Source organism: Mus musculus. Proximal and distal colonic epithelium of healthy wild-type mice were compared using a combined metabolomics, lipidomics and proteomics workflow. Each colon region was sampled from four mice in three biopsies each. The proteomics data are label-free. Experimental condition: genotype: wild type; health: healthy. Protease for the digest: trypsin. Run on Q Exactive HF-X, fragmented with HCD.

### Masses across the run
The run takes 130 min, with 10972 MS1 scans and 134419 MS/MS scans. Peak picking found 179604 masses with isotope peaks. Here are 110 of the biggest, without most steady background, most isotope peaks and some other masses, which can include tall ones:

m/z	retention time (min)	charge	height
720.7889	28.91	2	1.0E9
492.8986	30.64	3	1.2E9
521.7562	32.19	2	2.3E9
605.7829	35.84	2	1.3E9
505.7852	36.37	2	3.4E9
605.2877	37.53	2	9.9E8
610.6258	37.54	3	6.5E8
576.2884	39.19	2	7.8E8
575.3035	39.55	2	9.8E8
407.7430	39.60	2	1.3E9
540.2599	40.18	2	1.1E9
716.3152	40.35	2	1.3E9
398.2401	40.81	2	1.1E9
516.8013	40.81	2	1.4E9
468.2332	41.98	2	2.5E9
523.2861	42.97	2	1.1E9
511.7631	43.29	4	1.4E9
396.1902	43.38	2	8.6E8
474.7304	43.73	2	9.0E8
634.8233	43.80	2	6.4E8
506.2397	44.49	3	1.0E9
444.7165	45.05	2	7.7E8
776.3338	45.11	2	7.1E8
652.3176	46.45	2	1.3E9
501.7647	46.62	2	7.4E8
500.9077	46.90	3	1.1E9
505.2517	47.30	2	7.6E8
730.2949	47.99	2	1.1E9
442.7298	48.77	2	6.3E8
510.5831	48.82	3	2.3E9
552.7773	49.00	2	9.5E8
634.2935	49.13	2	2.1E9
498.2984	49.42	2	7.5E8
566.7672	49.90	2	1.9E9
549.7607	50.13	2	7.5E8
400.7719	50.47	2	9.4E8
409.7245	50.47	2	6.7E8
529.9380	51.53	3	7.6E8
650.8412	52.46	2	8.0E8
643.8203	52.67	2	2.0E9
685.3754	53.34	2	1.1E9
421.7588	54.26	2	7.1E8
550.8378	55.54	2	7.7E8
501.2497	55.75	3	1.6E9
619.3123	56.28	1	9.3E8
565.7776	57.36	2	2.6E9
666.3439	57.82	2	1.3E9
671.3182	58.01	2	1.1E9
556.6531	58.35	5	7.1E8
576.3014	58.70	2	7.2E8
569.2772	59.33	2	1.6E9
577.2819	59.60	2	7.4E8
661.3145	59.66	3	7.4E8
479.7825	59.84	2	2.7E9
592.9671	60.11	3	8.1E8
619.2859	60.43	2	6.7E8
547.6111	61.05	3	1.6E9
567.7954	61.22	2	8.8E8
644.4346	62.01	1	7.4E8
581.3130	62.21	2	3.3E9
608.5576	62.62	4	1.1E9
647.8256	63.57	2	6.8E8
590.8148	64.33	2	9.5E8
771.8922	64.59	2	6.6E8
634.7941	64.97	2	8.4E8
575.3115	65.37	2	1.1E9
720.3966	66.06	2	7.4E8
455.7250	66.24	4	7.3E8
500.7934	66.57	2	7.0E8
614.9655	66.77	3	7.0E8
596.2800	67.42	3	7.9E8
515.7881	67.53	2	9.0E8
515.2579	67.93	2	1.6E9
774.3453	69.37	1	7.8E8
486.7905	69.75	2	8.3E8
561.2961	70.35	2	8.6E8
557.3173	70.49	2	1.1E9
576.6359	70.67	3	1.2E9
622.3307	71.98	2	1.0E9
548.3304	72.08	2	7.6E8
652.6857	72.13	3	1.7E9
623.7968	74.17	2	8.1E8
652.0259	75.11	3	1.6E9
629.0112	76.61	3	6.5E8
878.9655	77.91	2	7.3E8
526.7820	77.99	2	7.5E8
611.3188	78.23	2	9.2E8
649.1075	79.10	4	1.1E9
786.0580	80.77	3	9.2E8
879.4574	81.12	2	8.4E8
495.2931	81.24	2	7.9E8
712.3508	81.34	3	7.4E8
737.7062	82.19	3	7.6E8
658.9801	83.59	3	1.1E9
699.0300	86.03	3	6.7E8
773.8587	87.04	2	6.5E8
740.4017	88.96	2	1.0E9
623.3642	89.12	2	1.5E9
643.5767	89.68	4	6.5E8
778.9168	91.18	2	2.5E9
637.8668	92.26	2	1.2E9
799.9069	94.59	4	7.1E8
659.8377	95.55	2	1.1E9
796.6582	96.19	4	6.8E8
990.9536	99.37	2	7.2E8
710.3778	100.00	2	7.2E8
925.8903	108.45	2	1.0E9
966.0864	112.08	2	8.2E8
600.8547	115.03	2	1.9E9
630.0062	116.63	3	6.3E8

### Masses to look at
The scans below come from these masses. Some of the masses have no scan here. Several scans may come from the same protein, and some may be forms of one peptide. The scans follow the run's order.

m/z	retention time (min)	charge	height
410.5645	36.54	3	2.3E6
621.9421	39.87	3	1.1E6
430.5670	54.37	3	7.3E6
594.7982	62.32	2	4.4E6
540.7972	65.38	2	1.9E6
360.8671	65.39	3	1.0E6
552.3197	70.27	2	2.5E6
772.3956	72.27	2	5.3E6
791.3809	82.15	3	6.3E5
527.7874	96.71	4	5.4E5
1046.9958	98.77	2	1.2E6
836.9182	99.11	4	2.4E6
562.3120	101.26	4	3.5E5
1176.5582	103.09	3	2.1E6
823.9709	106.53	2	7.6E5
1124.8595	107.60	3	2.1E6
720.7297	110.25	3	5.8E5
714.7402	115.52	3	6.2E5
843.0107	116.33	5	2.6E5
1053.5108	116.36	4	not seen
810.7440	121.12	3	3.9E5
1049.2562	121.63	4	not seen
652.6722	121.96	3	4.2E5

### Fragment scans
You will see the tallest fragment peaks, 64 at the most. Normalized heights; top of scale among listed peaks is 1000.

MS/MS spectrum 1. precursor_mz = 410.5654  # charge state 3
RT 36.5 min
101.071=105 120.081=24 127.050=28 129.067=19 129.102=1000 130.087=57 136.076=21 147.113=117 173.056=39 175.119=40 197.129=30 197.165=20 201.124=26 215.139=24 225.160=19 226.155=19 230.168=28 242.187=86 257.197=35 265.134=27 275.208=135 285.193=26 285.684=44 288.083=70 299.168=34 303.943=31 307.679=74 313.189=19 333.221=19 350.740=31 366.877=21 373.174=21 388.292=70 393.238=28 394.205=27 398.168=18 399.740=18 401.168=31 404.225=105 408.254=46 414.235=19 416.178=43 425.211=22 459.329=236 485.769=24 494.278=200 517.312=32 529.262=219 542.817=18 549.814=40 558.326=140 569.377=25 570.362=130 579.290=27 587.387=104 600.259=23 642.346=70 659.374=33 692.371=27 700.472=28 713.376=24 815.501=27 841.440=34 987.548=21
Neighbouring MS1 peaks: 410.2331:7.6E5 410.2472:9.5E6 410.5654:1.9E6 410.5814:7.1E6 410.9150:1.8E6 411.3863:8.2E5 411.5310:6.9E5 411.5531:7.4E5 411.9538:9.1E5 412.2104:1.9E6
Matched peaks: y1 175.119, y3 404.225, y4 517.312, b6 642.346, imm Q 101.071
Top hit: TPLKDSAITQR
Confidence: 90%
Also possible: none close
Probable co-eluting peptide: LKGDDLQAIKK (3+), giving y1 147.113, b2 242.187, y2 275.208, y3 388.292, b4 414.235, y4 459.329, b5 529.262, y5 587.387, y6 700.472, y7 815.501, b8 841.440, y9 987.548

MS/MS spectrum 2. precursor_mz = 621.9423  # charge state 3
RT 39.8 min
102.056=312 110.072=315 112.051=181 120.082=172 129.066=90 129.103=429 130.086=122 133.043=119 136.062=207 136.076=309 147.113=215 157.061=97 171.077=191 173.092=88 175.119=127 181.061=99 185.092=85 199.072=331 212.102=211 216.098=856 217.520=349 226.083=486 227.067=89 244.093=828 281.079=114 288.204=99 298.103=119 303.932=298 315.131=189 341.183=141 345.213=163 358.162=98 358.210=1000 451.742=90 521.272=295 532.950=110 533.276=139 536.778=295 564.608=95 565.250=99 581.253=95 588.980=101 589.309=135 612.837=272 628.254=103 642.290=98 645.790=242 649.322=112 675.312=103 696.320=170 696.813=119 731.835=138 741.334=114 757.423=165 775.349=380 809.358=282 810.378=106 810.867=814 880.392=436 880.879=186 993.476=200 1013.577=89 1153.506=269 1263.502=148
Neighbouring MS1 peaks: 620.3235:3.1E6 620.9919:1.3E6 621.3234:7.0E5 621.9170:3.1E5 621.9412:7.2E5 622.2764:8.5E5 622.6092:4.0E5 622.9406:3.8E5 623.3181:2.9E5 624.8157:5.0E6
Matched peaks: y1 147.113, y3 358.210, y4 521.272, y5 649.322, y6 809.358, y7 880.392, y8 993.476, y9 1153.506, y10++ 645.790, y11++ 696.320, y12++ 731.835, y13++ 775.349, y14++ 810.867, b2 244.093, b3 315.131, y1-H2O 129.103, y1-NH3 130.086, y3-NH3 341.183, b2-H2O 226.083, b2-NH3 227.067, b3-NH3 298.103, a2 216.098, internal-AT 173.092, internal-PN 212.102, imm E 102.056, imm H 110.072, imm C(cam) 133.043, imm Y 136.076
Top hit: NEASATHC[+57.0215]IAC[+57.0215]QYPNK
Confidence: 99%
Also possible: none close

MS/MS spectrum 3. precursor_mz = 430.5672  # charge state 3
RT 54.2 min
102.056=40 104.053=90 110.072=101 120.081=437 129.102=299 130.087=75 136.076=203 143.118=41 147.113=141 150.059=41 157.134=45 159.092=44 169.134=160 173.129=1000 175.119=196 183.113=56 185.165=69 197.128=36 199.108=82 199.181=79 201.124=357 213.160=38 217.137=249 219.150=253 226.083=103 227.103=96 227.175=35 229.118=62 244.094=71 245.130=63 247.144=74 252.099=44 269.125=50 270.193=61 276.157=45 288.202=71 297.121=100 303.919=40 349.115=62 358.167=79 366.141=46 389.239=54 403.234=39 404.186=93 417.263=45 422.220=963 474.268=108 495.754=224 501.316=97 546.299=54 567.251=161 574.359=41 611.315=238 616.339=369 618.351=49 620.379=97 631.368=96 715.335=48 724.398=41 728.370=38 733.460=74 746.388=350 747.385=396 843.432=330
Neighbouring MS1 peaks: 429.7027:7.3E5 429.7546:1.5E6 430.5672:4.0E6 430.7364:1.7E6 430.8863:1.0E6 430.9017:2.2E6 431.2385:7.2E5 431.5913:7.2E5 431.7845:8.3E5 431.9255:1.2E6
Matched peaks: y1 147.113, y4 546.299, y7 843.432, y7++ 422.220, y8++ 495.754, b2 201.124, y1-H2O 129.102, y1-NH3 130.087, y6-H2O 728.370, b2-H2O 183.113, a2 173.129, internal-LV-CO 185.165, internal-PE-CO 199.108, internal-LV 213.160, internal-VF-CO 219.150, internal-EN-H2O 226.083, internal-PE 227.103, internal-EN 244.094, internal-FP 245.130, internal-VF 247.144, imm E 102.056, imm F 120.081
Top hit: SLVFPEAENRK
Confidence: 99%
Also possible: none close

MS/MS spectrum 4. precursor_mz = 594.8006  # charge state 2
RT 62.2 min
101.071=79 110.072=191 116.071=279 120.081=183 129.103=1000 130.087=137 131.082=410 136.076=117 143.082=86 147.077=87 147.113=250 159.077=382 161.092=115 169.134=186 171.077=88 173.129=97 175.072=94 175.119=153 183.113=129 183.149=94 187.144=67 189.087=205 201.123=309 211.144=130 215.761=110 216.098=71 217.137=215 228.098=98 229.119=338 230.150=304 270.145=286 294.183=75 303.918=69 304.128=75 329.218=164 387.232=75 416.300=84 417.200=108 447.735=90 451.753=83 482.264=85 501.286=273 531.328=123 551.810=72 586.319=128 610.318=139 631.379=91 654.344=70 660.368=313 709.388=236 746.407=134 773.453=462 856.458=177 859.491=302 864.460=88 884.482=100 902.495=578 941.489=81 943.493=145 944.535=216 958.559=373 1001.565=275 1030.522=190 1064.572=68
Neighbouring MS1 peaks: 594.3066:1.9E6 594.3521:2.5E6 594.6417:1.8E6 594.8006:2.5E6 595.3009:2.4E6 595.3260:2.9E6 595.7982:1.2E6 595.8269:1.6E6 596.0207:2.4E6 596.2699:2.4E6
Matched peaks: y1 147.113, y2 294.183, y4 482.264, y5 610.318, y6 709.388, y7 856.458, y8 943.493, y9 1030.522, b2 159.077, y1-H2O 129.103, y1-NH3 130.087, b3-H2O 228.098, a2 131.082, imm Q 101.071, imm F 120.081
Top hit: SASSFVQTSFK
Confidence: 99%
Also possible: none close

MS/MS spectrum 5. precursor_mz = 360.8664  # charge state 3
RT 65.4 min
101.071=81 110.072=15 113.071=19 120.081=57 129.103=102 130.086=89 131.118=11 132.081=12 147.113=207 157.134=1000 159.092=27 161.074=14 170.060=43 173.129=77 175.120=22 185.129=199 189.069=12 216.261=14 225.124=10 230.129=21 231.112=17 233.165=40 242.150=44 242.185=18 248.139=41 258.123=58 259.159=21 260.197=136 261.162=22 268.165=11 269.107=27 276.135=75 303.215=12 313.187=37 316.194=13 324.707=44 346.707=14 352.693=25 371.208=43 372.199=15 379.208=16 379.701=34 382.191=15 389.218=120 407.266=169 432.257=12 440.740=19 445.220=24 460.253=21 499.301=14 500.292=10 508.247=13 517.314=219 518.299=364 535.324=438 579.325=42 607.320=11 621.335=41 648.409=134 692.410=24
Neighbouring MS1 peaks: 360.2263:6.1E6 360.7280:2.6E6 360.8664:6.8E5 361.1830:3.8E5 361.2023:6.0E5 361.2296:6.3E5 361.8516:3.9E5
Matched peaks: y1 175.120, y2 303.215, y3 432.257, y4 579.325, y5 692.410, y5++ 346.707, y7++ 440.740, a2 173.129, imm F 120.081
Top hit: SLGMIFEKR
Confidence: 90%
Also possible: none close

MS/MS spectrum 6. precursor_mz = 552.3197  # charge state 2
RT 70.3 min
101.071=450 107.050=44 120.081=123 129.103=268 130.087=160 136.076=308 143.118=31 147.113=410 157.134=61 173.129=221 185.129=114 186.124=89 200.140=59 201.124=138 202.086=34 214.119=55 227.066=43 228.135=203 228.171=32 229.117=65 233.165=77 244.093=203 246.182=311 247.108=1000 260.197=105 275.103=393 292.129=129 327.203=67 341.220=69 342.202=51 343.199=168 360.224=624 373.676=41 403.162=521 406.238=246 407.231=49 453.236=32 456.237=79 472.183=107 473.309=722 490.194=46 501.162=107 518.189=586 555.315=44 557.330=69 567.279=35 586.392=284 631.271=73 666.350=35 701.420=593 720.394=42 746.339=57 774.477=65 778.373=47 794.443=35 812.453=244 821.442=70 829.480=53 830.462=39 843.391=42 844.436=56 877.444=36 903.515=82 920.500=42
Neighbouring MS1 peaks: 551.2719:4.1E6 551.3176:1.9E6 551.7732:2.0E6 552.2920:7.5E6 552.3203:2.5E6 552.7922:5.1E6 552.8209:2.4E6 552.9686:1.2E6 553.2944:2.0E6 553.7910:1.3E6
Matched peaks: y1 147.113, y2 260.197, y7 774.477, y8 903.515, b2 201.124, b8 844.436, y1-H2O 129.103, y1-NH3 130.087, a2 173.129
Top hit: SLESALKDLK
Confidence: 90%
Also possible: none close

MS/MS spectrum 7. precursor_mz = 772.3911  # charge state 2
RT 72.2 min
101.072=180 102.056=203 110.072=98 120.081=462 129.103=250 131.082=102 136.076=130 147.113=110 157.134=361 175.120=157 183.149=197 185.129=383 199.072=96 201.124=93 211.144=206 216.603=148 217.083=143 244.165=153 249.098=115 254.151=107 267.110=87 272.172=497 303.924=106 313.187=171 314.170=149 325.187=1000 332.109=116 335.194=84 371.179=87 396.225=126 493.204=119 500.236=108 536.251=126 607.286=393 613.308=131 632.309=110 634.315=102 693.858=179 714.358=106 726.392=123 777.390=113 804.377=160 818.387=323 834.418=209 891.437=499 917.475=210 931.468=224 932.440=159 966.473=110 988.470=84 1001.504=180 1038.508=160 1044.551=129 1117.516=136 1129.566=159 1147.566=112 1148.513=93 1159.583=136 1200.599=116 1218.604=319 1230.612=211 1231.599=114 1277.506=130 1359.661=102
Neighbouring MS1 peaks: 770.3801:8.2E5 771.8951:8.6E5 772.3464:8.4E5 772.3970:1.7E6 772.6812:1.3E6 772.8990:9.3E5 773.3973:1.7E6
Matched peaks: y1 147.113, y3 335.194, y7 818.387, y8 931.468, y9 1044.551, y10 1159.583, y11 1230.612, y12 1359.661, b2 185.129, b3 314.170, b5 500.236, y1-H2O 129.103, a2 157.134, imm E 102.056, imm H 110.072
Top hit: ALEADLLTNMHTSK
Confidence: 99%
Also possible: none close
Probable co-eluting peptide: KGWSESEQSEEFGGGIATMER (3+), giving y1 175.120, y4 536.251, y5 607.286, y7 777.390, y8 834.418, y9 891.437, y10 1038.508

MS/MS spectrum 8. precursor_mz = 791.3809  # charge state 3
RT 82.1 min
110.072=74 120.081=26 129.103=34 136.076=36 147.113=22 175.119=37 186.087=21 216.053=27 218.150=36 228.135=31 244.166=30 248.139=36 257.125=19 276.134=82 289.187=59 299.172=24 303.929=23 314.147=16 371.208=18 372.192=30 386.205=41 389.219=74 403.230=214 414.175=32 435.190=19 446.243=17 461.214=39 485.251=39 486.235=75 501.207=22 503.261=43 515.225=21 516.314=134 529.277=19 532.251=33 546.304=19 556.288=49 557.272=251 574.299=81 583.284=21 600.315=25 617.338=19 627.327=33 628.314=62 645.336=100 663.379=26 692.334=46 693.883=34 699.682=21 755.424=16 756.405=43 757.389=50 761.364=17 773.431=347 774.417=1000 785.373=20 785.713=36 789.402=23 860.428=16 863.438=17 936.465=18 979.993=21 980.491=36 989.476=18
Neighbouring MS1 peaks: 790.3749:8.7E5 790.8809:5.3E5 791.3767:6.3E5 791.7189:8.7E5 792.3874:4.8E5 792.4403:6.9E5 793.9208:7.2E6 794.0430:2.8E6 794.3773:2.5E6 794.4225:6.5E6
Matched peaks: y1 175.119, y6 789.402, y11++ 692.334, y15++ 936.465, b3 414.175, b4 501.207, b6 761.364, b7 860.428, b8 989.476, b10++ 600.315, b8-H2O++ 486.235, p-H2O+++ 785.373, p-NH3+++ 785.713, imm H 110.072, imm F 120.081, imm Y 136.076
Top hit: [+42.0106]-AYHSFLVEPISC[+57.0215]HAWNKDR
Confidence: 90%
Also possible: none close

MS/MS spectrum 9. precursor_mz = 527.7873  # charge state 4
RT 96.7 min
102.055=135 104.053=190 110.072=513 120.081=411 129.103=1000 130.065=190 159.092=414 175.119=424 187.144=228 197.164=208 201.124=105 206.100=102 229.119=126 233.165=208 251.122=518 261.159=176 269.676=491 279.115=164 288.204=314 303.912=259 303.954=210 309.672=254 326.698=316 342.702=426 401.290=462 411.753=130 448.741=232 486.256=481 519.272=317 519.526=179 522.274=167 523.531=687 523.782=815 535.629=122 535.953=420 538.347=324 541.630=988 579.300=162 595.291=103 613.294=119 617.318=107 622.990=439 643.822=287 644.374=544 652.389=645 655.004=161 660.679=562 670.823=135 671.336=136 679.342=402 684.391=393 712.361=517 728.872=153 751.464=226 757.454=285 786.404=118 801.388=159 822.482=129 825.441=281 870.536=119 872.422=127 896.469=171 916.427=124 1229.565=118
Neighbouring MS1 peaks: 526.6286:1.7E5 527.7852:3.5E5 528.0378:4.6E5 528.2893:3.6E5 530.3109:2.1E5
Matched peaks: y1 175.119, y2 288.204, y3 401.290, y4 538.347, y4++ 269.676, y5 652.389, y5++ 326.698, y6 751.464, y7 822.482, y7++ 411.753, y13+++ 541.630, y15+++ 622.990, y16+++ 660.679, b4 486.256, b9++ 579.300, b10++ 643.822, b11++ 679.342, b12++ 728.872, y4-NH3++ 261.159, b7-NH3 825.441, b11-NH3++ 670.823, p-NH3++++ 523.531, internal-DL-CO 201.124, internal-DL 229.119, imm E 102.055, imm H 110.072, imm W 159.092, p-NH3++++ isotope 523.782
Top hit: KLEDLRSEWEAVNHLLR
Confidence: 99%
Also possible: none close

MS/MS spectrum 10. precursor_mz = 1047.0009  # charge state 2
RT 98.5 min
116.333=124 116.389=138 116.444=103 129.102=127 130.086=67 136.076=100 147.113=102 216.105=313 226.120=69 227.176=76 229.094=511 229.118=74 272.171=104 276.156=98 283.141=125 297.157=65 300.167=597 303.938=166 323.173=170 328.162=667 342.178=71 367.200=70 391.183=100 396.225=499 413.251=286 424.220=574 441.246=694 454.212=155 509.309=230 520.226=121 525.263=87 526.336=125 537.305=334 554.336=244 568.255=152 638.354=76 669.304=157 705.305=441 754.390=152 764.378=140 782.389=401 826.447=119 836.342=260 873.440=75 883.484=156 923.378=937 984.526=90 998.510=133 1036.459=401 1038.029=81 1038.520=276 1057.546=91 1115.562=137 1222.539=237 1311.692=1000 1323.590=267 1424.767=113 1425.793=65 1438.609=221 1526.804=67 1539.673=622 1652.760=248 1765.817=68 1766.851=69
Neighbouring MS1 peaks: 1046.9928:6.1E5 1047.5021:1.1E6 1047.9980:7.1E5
Matched peaks: y1 147.113, y2 276.156, y3 391.183, y4 520.226, y6 705.305, y7 836.342, y8 923.378, y9 1036.459, y10 1222.539, y11 1323.590, y12 1438.609, y13 1539.673, y14 1652.760, y15 1765.817, b3 229.094, b4 328.162, b5 441.246, b6 554.336, b10 1057.546, y1-H2O 129.102, y1-NH3 130.086, b5-NH3 424.220, b6-NH3 537.305, b7-NH3 638.354, a4 300.167, a5 413.251, a6 526.336, internal-LI 227.176
Top hit: GGNVLITDTWISMGQEDEK
Confidence: 99%
Also possible: none close

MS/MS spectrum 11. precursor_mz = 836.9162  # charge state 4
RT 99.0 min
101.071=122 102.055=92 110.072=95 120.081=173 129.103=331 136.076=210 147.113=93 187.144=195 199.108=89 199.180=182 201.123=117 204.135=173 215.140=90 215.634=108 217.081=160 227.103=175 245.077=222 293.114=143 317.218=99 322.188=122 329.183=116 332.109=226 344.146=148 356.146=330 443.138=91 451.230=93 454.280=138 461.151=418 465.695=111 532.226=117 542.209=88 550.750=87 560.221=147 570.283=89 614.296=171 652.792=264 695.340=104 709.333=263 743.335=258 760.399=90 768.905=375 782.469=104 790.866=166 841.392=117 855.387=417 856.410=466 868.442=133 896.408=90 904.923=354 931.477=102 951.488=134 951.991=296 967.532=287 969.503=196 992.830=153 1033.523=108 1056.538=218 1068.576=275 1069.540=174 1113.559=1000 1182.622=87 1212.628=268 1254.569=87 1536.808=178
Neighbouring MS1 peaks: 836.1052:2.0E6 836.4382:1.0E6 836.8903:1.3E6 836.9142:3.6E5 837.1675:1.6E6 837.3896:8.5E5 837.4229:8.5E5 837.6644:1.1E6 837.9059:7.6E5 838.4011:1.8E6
Matched peaks: y1 147.113, y2 204.135, y3 317.218, y4 454.280, y9 967.532, y10 1068.576, y14 1536.808, y14++ 768.905, b8++ 465.695, b10++ 550.750, b12++ 652.792, b13++ 709.333, b14++ 790.866, b15++ 855.387, b16++ 904.923, y1-H2O 129.103, y14-NH3++ 760.399, b16-NH3++ 896.408, internal-TNI 329.183, internal-PEE 356.146, imm Q 101.071, imm E 102.055, imm H 110.072, imm F 120.081, imm Y 136.076
Top hit: KMGEDMHTIGFGIYEVPEELTGQTNIHLGK
Confidence: 90%
Also possible: none close

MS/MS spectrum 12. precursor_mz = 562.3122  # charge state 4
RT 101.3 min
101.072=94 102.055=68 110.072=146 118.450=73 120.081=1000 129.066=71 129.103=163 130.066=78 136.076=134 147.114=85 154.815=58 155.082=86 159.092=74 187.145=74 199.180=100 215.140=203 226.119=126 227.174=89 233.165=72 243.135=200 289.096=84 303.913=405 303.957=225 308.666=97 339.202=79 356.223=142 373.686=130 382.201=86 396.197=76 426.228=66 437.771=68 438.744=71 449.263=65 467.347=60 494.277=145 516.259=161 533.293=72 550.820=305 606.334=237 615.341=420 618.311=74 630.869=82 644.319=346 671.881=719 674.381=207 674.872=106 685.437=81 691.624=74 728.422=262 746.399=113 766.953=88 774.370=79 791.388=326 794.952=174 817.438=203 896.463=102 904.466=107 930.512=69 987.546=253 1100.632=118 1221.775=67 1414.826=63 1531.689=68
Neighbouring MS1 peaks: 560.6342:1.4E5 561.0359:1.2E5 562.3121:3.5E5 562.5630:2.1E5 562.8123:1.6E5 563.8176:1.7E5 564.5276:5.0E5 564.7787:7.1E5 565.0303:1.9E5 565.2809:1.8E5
Matched peaks: y1 147.114, y5 618.311, y6 746.399, y7 817.438, y9 987.546, y9++ 494.277, y10 1100.632, y10++ 550.820, y11++ 615.341, y12++ 671.881, y13++ 728.422, b4 516.259, b5 644.319, b6 791.388, b6++ 396.197, b7 904.466, y1-H2O 129.103, y4-H2O++ 243.135, y11-H2O++ 606.334, b2-NH3 226.119, b3-NH3 339.202, internal-LI-CO 199.180, internal-LI 227.174, internal-C[+57.0215]Q 289.096, imm Q 101.072, imm E 102.055, imm F 120.081
Top hit: KNIC[+57.0215]QFLIEIGLAKDDQLK
Confidence: 99%
Also possible: none close

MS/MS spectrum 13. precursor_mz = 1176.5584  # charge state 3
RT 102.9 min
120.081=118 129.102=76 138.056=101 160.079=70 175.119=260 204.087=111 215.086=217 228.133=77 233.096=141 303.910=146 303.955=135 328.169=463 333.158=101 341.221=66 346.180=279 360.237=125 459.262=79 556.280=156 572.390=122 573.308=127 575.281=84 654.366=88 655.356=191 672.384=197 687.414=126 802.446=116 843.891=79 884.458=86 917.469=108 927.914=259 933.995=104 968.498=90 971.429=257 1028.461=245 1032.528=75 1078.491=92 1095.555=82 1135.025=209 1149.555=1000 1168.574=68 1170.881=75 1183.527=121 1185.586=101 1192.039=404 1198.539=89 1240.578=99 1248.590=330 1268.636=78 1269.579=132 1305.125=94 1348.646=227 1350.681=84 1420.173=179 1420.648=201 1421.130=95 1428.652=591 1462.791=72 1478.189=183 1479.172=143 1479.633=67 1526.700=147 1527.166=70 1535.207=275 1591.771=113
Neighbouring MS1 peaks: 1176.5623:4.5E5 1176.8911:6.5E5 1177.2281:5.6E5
Matched peaks: y1 175.119, y3 360.237, y5 572.390, y6 687.414, y7 802.446, y8 917.469, y10 1185.586, y13 1428.652, y17++ 927.914, y18++ 971.429, y19++ 1028.461, y21++ 1135.025, y22++ 1192.039, y23++ 1248.590, y24++ 1305.125, y25++ 1348.646, y27++ 1478.189, y29++ 1591.771, b2 233.096, b3 346.180, b4 459.262, b5 573.308, b6 672.384, b9 1032.528, b26++ 1421.130, b28++ 1535.207, y22-NH3++ 1183.527, b2-H2O 215.086, b3-H2O 328.169, b5-NH3 556.280, b6-H2O 654.366, b6-NH3 655.356, b28-NH3++ 1526.700, p-NH3+++ 1170.881, internal-LN 228.133, internal-LLN 341.221
Top hit: MTLLNVC[+57.0215]SLINNVNSPAEEAGDMHDDDLVGKR
Confidence: 99%
Also possible: none close

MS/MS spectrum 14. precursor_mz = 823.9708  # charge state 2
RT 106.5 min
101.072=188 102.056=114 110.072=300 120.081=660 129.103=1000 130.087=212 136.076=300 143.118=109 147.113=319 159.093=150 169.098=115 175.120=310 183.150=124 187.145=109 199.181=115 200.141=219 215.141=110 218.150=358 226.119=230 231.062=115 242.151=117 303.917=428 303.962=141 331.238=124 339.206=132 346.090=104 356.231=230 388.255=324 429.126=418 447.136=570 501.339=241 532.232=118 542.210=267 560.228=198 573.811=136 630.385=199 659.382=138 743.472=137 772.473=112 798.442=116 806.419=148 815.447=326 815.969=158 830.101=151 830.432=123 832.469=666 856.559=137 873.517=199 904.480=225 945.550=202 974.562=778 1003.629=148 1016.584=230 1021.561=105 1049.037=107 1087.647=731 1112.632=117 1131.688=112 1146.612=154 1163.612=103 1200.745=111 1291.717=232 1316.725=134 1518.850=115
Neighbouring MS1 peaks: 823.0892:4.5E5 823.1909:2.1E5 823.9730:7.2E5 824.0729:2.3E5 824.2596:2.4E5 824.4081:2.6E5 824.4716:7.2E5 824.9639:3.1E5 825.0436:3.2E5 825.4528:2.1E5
Relative to scan 12, this peptide measures about 599.29 Da lighter. Recurring here: that scan's b7 and y1. Shifted by that mass: scan 12's y7 to 218.150 (y2 here), y9 to 388.255 (y4 here), y10 to 501.339 (y5 here).
Matched peaks: y1 147.113, y2 218.150, y3 331.238, y4 388.255, y5 501.339, y6 630.385, y7 743.472, y8 856.559, y9 1003.629, y10 1131.688, y11 1291.717, y13 1518.850, b3 356.231, b7 904.480, b9 1146.612, b9++ 573.811, b11 1316.725, y1-H2O 129.103, y1-NH3 130.087, y2-H2O 200.141, b2-NH3 226.119, b3-NH3 339.206, p-NH3++ 815.447, internal-GLA 242.151, imm Q 101.072, imm E 102.056, imm F 120.081
Top hit: KNIC[+57.0215]QFLIEIGLAK
Confidence: 99%
Also possible: none close

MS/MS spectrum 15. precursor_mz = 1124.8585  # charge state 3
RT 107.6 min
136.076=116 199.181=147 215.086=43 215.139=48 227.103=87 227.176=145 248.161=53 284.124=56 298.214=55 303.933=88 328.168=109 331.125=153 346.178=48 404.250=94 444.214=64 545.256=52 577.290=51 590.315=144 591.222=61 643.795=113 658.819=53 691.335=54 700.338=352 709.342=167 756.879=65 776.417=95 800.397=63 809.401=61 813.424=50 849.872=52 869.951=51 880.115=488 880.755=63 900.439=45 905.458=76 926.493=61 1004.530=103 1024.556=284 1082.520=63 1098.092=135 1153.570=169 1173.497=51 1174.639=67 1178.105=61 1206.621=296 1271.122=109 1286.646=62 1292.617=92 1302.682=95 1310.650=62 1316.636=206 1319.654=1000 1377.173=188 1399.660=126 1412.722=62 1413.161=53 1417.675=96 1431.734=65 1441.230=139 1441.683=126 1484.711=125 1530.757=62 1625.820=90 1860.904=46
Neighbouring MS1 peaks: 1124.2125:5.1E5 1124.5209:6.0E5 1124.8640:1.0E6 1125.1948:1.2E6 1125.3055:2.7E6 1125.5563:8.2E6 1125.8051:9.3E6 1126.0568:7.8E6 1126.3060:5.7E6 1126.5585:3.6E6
Matched peaks: y16++ 849.872, b3 346.178, b2-H2O 215.086, b3-H2O 328.168
Top hit: MTLLNVC[+57.0215]SLINNVNSPAEEAGDMHDDDLVGK via the M+1 peak
Confidence: 45%
Also possible: another sequence or form 55%

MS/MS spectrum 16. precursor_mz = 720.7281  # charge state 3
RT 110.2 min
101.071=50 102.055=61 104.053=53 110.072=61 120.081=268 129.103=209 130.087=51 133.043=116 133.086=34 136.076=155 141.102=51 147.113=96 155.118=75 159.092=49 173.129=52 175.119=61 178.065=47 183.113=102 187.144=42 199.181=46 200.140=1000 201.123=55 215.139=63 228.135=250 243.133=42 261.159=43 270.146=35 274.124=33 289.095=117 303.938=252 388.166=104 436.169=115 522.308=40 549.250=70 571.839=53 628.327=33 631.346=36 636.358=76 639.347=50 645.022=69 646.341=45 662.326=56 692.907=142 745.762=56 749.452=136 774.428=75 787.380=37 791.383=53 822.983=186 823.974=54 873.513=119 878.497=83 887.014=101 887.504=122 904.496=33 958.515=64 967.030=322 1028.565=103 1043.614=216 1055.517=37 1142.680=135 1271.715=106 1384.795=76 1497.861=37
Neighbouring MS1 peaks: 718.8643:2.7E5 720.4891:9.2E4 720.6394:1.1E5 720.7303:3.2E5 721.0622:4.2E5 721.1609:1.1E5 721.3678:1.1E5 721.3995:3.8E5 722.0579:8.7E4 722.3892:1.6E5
Matched peaks: y1 147.113, y5 646.341, y6 774.428, y7 873.513, y9 1043.614, y9++ 522.308, y10 1142.680, y10++ 571.839, y11 1271.715, y11++ 636.358, y12 1384.795, y12++ 692.907, y13++ 749.452, y14++ 822.983, y15++ 887.014, y16++ 967.030, y16+++ 645.022, b2 228.135, b3 388.166, y1-H2O 129.103, y1-NH3 130.087, y5-H2O 628.327, y15-NH3++ 878.497, y16-NH3++ 958.515, a2 200.140, internal-LE-CO 215.139, internal-LE 243.133, internal-FL 261.159, internal-IC[+57.0215] 274.124, internal-C[+57.0215]Q 289.095, internal-C[+57.0215]QF 436.169, internal-IC[+57.0215]QF 549.250, imm Q 101.071, imm E 102.055, imm F 120.081, imm C(cam) 133.043
Top hit: NIC[+57.0215]QFLLEVGIVKEEQLK
Confidence: 99%
Also possible: none close

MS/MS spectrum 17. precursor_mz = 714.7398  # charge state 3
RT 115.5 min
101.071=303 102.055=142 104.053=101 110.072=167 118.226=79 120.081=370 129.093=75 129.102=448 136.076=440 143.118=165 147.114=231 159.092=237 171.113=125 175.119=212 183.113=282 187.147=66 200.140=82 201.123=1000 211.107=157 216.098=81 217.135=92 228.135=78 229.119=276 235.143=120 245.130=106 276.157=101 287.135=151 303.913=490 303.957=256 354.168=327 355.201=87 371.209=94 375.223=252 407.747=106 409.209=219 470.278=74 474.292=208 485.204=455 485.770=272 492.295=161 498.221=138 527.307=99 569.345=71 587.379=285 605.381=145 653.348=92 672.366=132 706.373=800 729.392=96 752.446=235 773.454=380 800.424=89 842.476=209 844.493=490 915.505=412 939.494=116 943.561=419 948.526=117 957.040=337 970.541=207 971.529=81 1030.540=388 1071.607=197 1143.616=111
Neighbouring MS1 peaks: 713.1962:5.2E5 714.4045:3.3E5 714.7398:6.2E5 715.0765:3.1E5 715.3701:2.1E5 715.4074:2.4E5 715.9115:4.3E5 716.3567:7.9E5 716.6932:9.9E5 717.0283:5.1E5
Matched peaks: y1 147.114, y2 276.157, y3 375.223, y4 474.292, y5 587.379, y6 773.454, y7 844.493, y8 943.561, y9 1071.607, y17++ 957.040, b2 229.119, y1-H2O 129.102, y9-H2O++ 527.307, y17-NH3++ 948.526, b2-H2O 211.107, b9-H2O 939.494, a1 102.055, a2 201.123, internal-AWL 371.209, internal-VAWL 470.278, imm Q 101.071, imm F 120.081, imm W 159.092
Top hit: EVPFKGLEGLQVAWLVVEK via the M+1 peak
Confidence: 99%
Also possible: none close

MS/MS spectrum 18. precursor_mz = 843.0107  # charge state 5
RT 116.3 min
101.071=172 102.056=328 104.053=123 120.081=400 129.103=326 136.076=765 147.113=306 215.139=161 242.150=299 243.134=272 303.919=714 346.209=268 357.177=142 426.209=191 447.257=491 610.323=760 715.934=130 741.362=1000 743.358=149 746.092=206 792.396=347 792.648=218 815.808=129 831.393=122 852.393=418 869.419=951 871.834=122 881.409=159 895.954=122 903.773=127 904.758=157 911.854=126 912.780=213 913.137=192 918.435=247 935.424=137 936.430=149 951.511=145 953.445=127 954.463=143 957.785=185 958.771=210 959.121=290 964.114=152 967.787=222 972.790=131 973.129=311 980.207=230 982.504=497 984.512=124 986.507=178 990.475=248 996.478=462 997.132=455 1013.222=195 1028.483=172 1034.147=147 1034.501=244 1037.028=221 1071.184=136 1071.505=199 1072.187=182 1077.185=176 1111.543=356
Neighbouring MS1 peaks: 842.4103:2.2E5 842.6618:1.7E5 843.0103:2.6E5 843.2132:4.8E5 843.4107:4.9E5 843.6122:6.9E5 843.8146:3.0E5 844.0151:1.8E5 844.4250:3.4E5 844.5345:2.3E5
Matched peaks: y1 147.113, y3 346.209, y4 447.257, y5 610.323, y6 741.362, y7 869.419, y8 982.504, y9 1111.543, b2 242.150, b24+++ 918.435, b25+++ 972.790, b26+++ 996.478, b28+++ 1077.185, y1-H2O 129.103, y7-NH3 852.393, y7-H2O++ 426.209, a1 101.071, internal-LE-CO 215.139, internal-LE 243.134, imm E 102.056, imm M 104.053, imm Y 136.076, b25+++ isotope 973.129
Top hit: QLHQSC[+57.0215]QTDDGEDDLKKGTQLLEIYALEIQMYTAQK
Confidence: 90%
Also possible: none close

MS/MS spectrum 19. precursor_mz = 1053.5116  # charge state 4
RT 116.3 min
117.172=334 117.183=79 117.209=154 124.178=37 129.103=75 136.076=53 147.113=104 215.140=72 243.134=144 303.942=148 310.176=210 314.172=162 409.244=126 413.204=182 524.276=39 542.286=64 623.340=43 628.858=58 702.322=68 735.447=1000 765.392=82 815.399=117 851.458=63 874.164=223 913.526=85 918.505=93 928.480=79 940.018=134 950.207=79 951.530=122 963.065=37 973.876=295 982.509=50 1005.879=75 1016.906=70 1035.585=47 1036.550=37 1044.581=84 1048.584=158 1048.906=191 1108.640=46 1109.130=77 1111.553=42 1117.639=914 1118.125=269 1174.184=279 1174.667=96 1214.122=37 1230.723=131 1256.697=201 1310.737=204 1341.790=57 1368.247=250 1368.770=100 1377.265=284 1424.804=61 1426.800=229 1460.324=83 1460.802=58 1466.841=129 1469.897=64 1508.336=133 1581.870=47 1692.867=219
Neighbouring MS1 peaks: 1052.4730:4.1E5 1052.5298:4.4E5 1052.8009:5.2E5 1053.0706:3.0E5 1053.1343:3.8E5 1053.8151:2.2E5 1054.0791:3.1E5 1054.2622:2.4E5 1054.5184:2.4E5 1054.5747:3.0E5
The same neutral mass as scan 18, in a different charge state and at about the same time. Shared peaks include scan 18's y1, y8 and y9.
Matched peaks: y1 147.113, y8 982.509, y9 1111.553, y1-H2O 129.103, imm Y 136.076
Top hit: QLHQSC[+57.0215]QTDDGEDDLKKGTQLLEIYALEIQMYTAQK
Confidence: 60%
Also possible: another sequence or form 40%

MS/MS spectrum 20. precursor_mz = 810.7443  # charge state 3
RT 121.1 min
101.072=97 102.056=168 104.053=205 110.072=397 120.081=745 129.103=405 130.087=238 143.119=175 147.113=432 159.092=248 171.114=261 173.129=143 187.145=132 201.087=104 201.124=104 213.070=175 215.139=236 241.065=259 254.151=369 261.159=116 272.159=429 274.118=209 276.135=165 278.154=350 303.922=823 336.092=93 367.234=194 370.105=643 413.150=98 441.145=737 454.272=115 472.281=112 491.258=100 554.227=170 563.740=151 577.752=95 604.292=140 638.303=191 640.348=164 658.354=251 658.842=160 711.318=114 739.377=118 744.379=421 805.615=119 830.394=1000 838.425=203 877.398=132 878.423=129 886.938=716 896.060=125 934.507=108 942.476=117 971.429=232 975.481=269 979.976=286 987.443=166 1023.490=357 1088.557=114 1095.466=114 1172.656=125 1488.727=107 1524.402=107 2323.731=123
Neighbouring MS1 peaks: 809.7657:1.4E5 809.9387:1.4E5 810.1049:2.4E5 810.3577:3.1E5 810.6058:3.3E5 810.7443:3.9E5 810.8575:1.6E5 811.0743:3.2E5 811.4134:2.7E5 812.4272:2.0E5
Matched peaks: y1 147.113, y6 638.303, y8 838.425, y9 975.481, y10 1088.557, y12++ 658.842, y14++ 744.379, y16++ 830.394, y17++ 886.938, y18++ 979.976, y19++ 1023.490, b2 171.114, b3 272.159, b5 472.281, b6 658.354, y1-H2O 129.103, y1-NH3 130.087, y2-NH3 201.124, y17-NH3++ 878.423, b3-H2O 254.151, b4-H2O 367.234, b5-H2O 454.272, b6-H2O 640.348, a2 143.119, internal-LT-CO 187.145, internal-LT 215.139, internal-SW 274.118, imm M 104.053, imm H 110.072, imm W 159.092
Top hit: GLTLSWIGDGNN[+0.9840]ILHSIMMSAAK
Confidence: 85%
Also possible: GLTLSWIGDGN[+0.9840]NILHSIMMSAAK 10%
These differ only in where the modification sits.

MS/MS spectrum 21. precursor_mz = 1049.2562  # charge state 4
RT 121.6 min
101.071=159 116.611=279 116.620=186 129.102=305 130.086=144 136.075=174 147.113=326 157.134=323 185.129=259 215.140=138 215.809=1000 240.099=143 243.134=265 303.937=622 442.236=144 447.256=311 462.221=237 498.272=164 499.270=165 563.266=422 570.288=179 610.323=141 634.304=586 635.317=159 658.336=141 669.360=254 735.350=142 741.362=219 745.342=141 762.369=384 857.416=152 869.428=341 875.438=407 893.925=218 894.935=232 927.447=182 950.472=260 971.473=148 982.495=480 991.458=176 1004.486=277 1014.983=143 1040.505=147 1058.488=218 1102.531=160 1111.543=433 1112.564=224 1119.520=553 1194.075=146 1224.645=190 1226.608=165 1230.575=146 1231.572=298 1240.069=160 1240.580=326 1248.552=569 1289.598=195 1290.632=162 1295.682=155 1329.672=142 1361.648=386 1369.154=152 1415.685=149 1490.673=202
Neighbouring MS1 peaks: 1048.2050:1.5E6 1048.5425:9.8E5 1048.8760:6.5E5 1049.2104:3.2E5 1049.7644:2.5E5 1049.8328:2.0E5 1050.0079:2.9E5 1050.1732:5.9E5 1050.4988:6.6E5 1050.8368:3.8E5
Compared with scan 18, this peptide measures about 17.02 Da lighter. Recurring here: scan 18's y1, y4, y5, y6, y7, y8 and y9.
Matched peaks: y1 147.113, y4 447.256, y5 610.323, y6 741.362, y7 869.428, y8 982.495, y9 1111.543, y10 1224.645, y11 1295.682, y35+++ 1361.648, y1-H2O 129.102, y1-NH3 130.086, imm Q 101.071, imm Y 136.075
Top hit: [-17.0265]-QLHQSC[+57.0215]QTDDGEDDLKKGTQLLEIYALEIQMYTAQK
Confidence: 90%
Also possible: none close

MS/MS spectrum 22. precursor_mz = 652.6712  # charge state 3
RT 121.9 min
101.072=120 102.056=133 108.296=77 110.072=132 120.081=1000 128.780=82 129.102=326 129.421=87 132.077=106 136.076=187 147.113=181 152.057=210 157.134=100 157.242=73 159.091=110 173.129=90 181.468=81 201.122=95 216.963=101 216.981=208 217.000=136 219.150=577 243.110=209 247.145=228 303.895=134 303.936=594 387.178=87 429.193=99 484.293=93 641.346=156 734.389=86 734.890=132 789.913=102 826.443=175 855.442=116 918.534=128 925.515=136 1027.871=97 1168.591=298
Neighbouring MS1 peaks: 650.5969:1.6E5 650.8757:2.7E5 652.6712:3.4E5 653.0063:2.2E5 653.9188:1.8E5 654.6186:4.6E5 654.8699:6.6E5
Matched peaks: y1 147.113, y6 826.443, y7 925.515, y9 1168.591, y10++ 641.346, y11++ 734.389, y13++ 855.442, b2 247.145, y1-H2O 129.102, y12-NH3++ 789.913, a2 219.150, internal-NQ 243.110, imm Q 101.072, imm E 102.056, imm F 120.081, imm W 159.091, y11++ isotope 734.890
Top hit: VFNQWLNEVEQFFKK
Confidence: 99%
Also possible: none close

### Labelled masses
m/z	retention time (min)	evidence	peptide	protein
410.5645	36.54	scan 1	TPLKDSAITQR	Osgep
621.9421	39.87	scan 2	NEASATHC[+57.0215]IAC[+57.0215]QYPNK	Ranbp2
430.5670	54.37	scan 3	SLVFPEAENRK	Otc
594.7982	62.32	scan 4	SASSFVQTSFK	Ranbp2
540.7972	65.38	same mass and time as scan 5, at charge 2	SLGMIFEKR	Otc
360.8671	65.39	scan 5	SLGMIFEKR	Otc
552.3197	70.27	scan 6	SLESALKDLK	Arpc1b
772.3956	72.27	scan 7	ALEADLLTNMHTSK	Nts
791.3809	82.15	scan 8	[+42.0106]-AYHSFLVEPISC[+57.0215]HAWNKDR	Arpc1b
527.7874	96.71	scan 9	KLEDLRSEWEAVNHLLR	Dmd
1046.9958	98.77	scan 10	GGNVLITDTWISMGQEDEK	Otc
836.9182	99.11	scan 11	KMGEDMHTIGFGIYEVPEELTGQTNIHLGK	Capn2
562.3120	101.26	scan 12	KNIC[+57.0215]QFLIEIGLAKDDQLK	Eif1
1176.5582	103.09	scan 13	MTLLNVC[+57.0215]SLINNVNSPAEEAGDMHDDDLVGKR	Nts
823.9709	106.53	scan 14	KNIC[+57.0215]QFLIEIGLAK	Eif1
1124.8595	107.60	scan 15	MTLLNVC[+57.0215]SLINNVNSPAEEAGDMHDDDLVGK via the M+1 peak (only a guess)	Nts, if the peptide is right
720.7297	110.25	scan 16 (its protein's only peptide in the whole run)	NIC[+57.0215]QFLLEVGIVKEEQLK	Eif1b (rests on one peptide)
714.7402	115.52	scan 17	EVPFKGLEGLQVAWLVVEK via the M+1 peak	Map3k20
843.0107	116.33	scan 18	QLHQSC[+57.0215]QTDDGEDDLKKGTQLLEIYALEIQMYTAQK	Cops2
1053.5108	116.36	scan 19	QLHQSC[+57.0215]QTDDGEDDLKKGTQLLEIYALEIQMYTAQK (uncertain)	Cops2, if the peptide is right
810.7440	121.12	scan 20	GLTLSWIGDGNN[+0.9840]ILHSIMMSAAK (site uncertain)	Otc
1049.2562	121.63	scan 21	[-17.0265]-QLHQSC[+57.0215]QTDDGEDDLKKGTQLLEIYALEIQMYTAQK	Cops2
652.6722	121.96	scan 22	VFNQWLNEVEQFFKK	Dmd

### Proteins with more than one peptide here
- Scans 2 and 4: 2 peptides of E3 SUMO-protein ligase RanBP2 (Ranbp2, Q9ERU9). These scans cover residues 1438-1448 and 1571-1586 of its 3053 residues.
- Scans 3, 5, 10 and 20: 4 peptides of Ornithine transcarbamylase, mitochondrial (Otc, P11725). These scans cover residues 81-89, 188-210, 256-274 and 321-331 of its 354 residues.
- Scans 6 and 8: 2 peptides of Actin-related protein 2/3 complex subunit 1B (Arpc1b, Q9WV32). These scans cover residues 2-20 and 361-370 of its 372 residues.
- Scans 7 and 13: 2 peptides of Neurotensin/neuromedin N (Nts, Q9D3P9). These scans cover residues 31-44 and 55-86 of its 169 residues. Scan 15 may belong here too.
- Scans 9 and 22: 2 peptides of Dystrophin (Dmd, P11531). These scans cover residues 2117-2131 and 2395-2411 of its 3678 residues.
- Scans 12 and 14: 2 peptides of Eukaryotic translation initiation factor 1 (Eif1, P48024). These scans cover residues 91-109 of its 113 residues.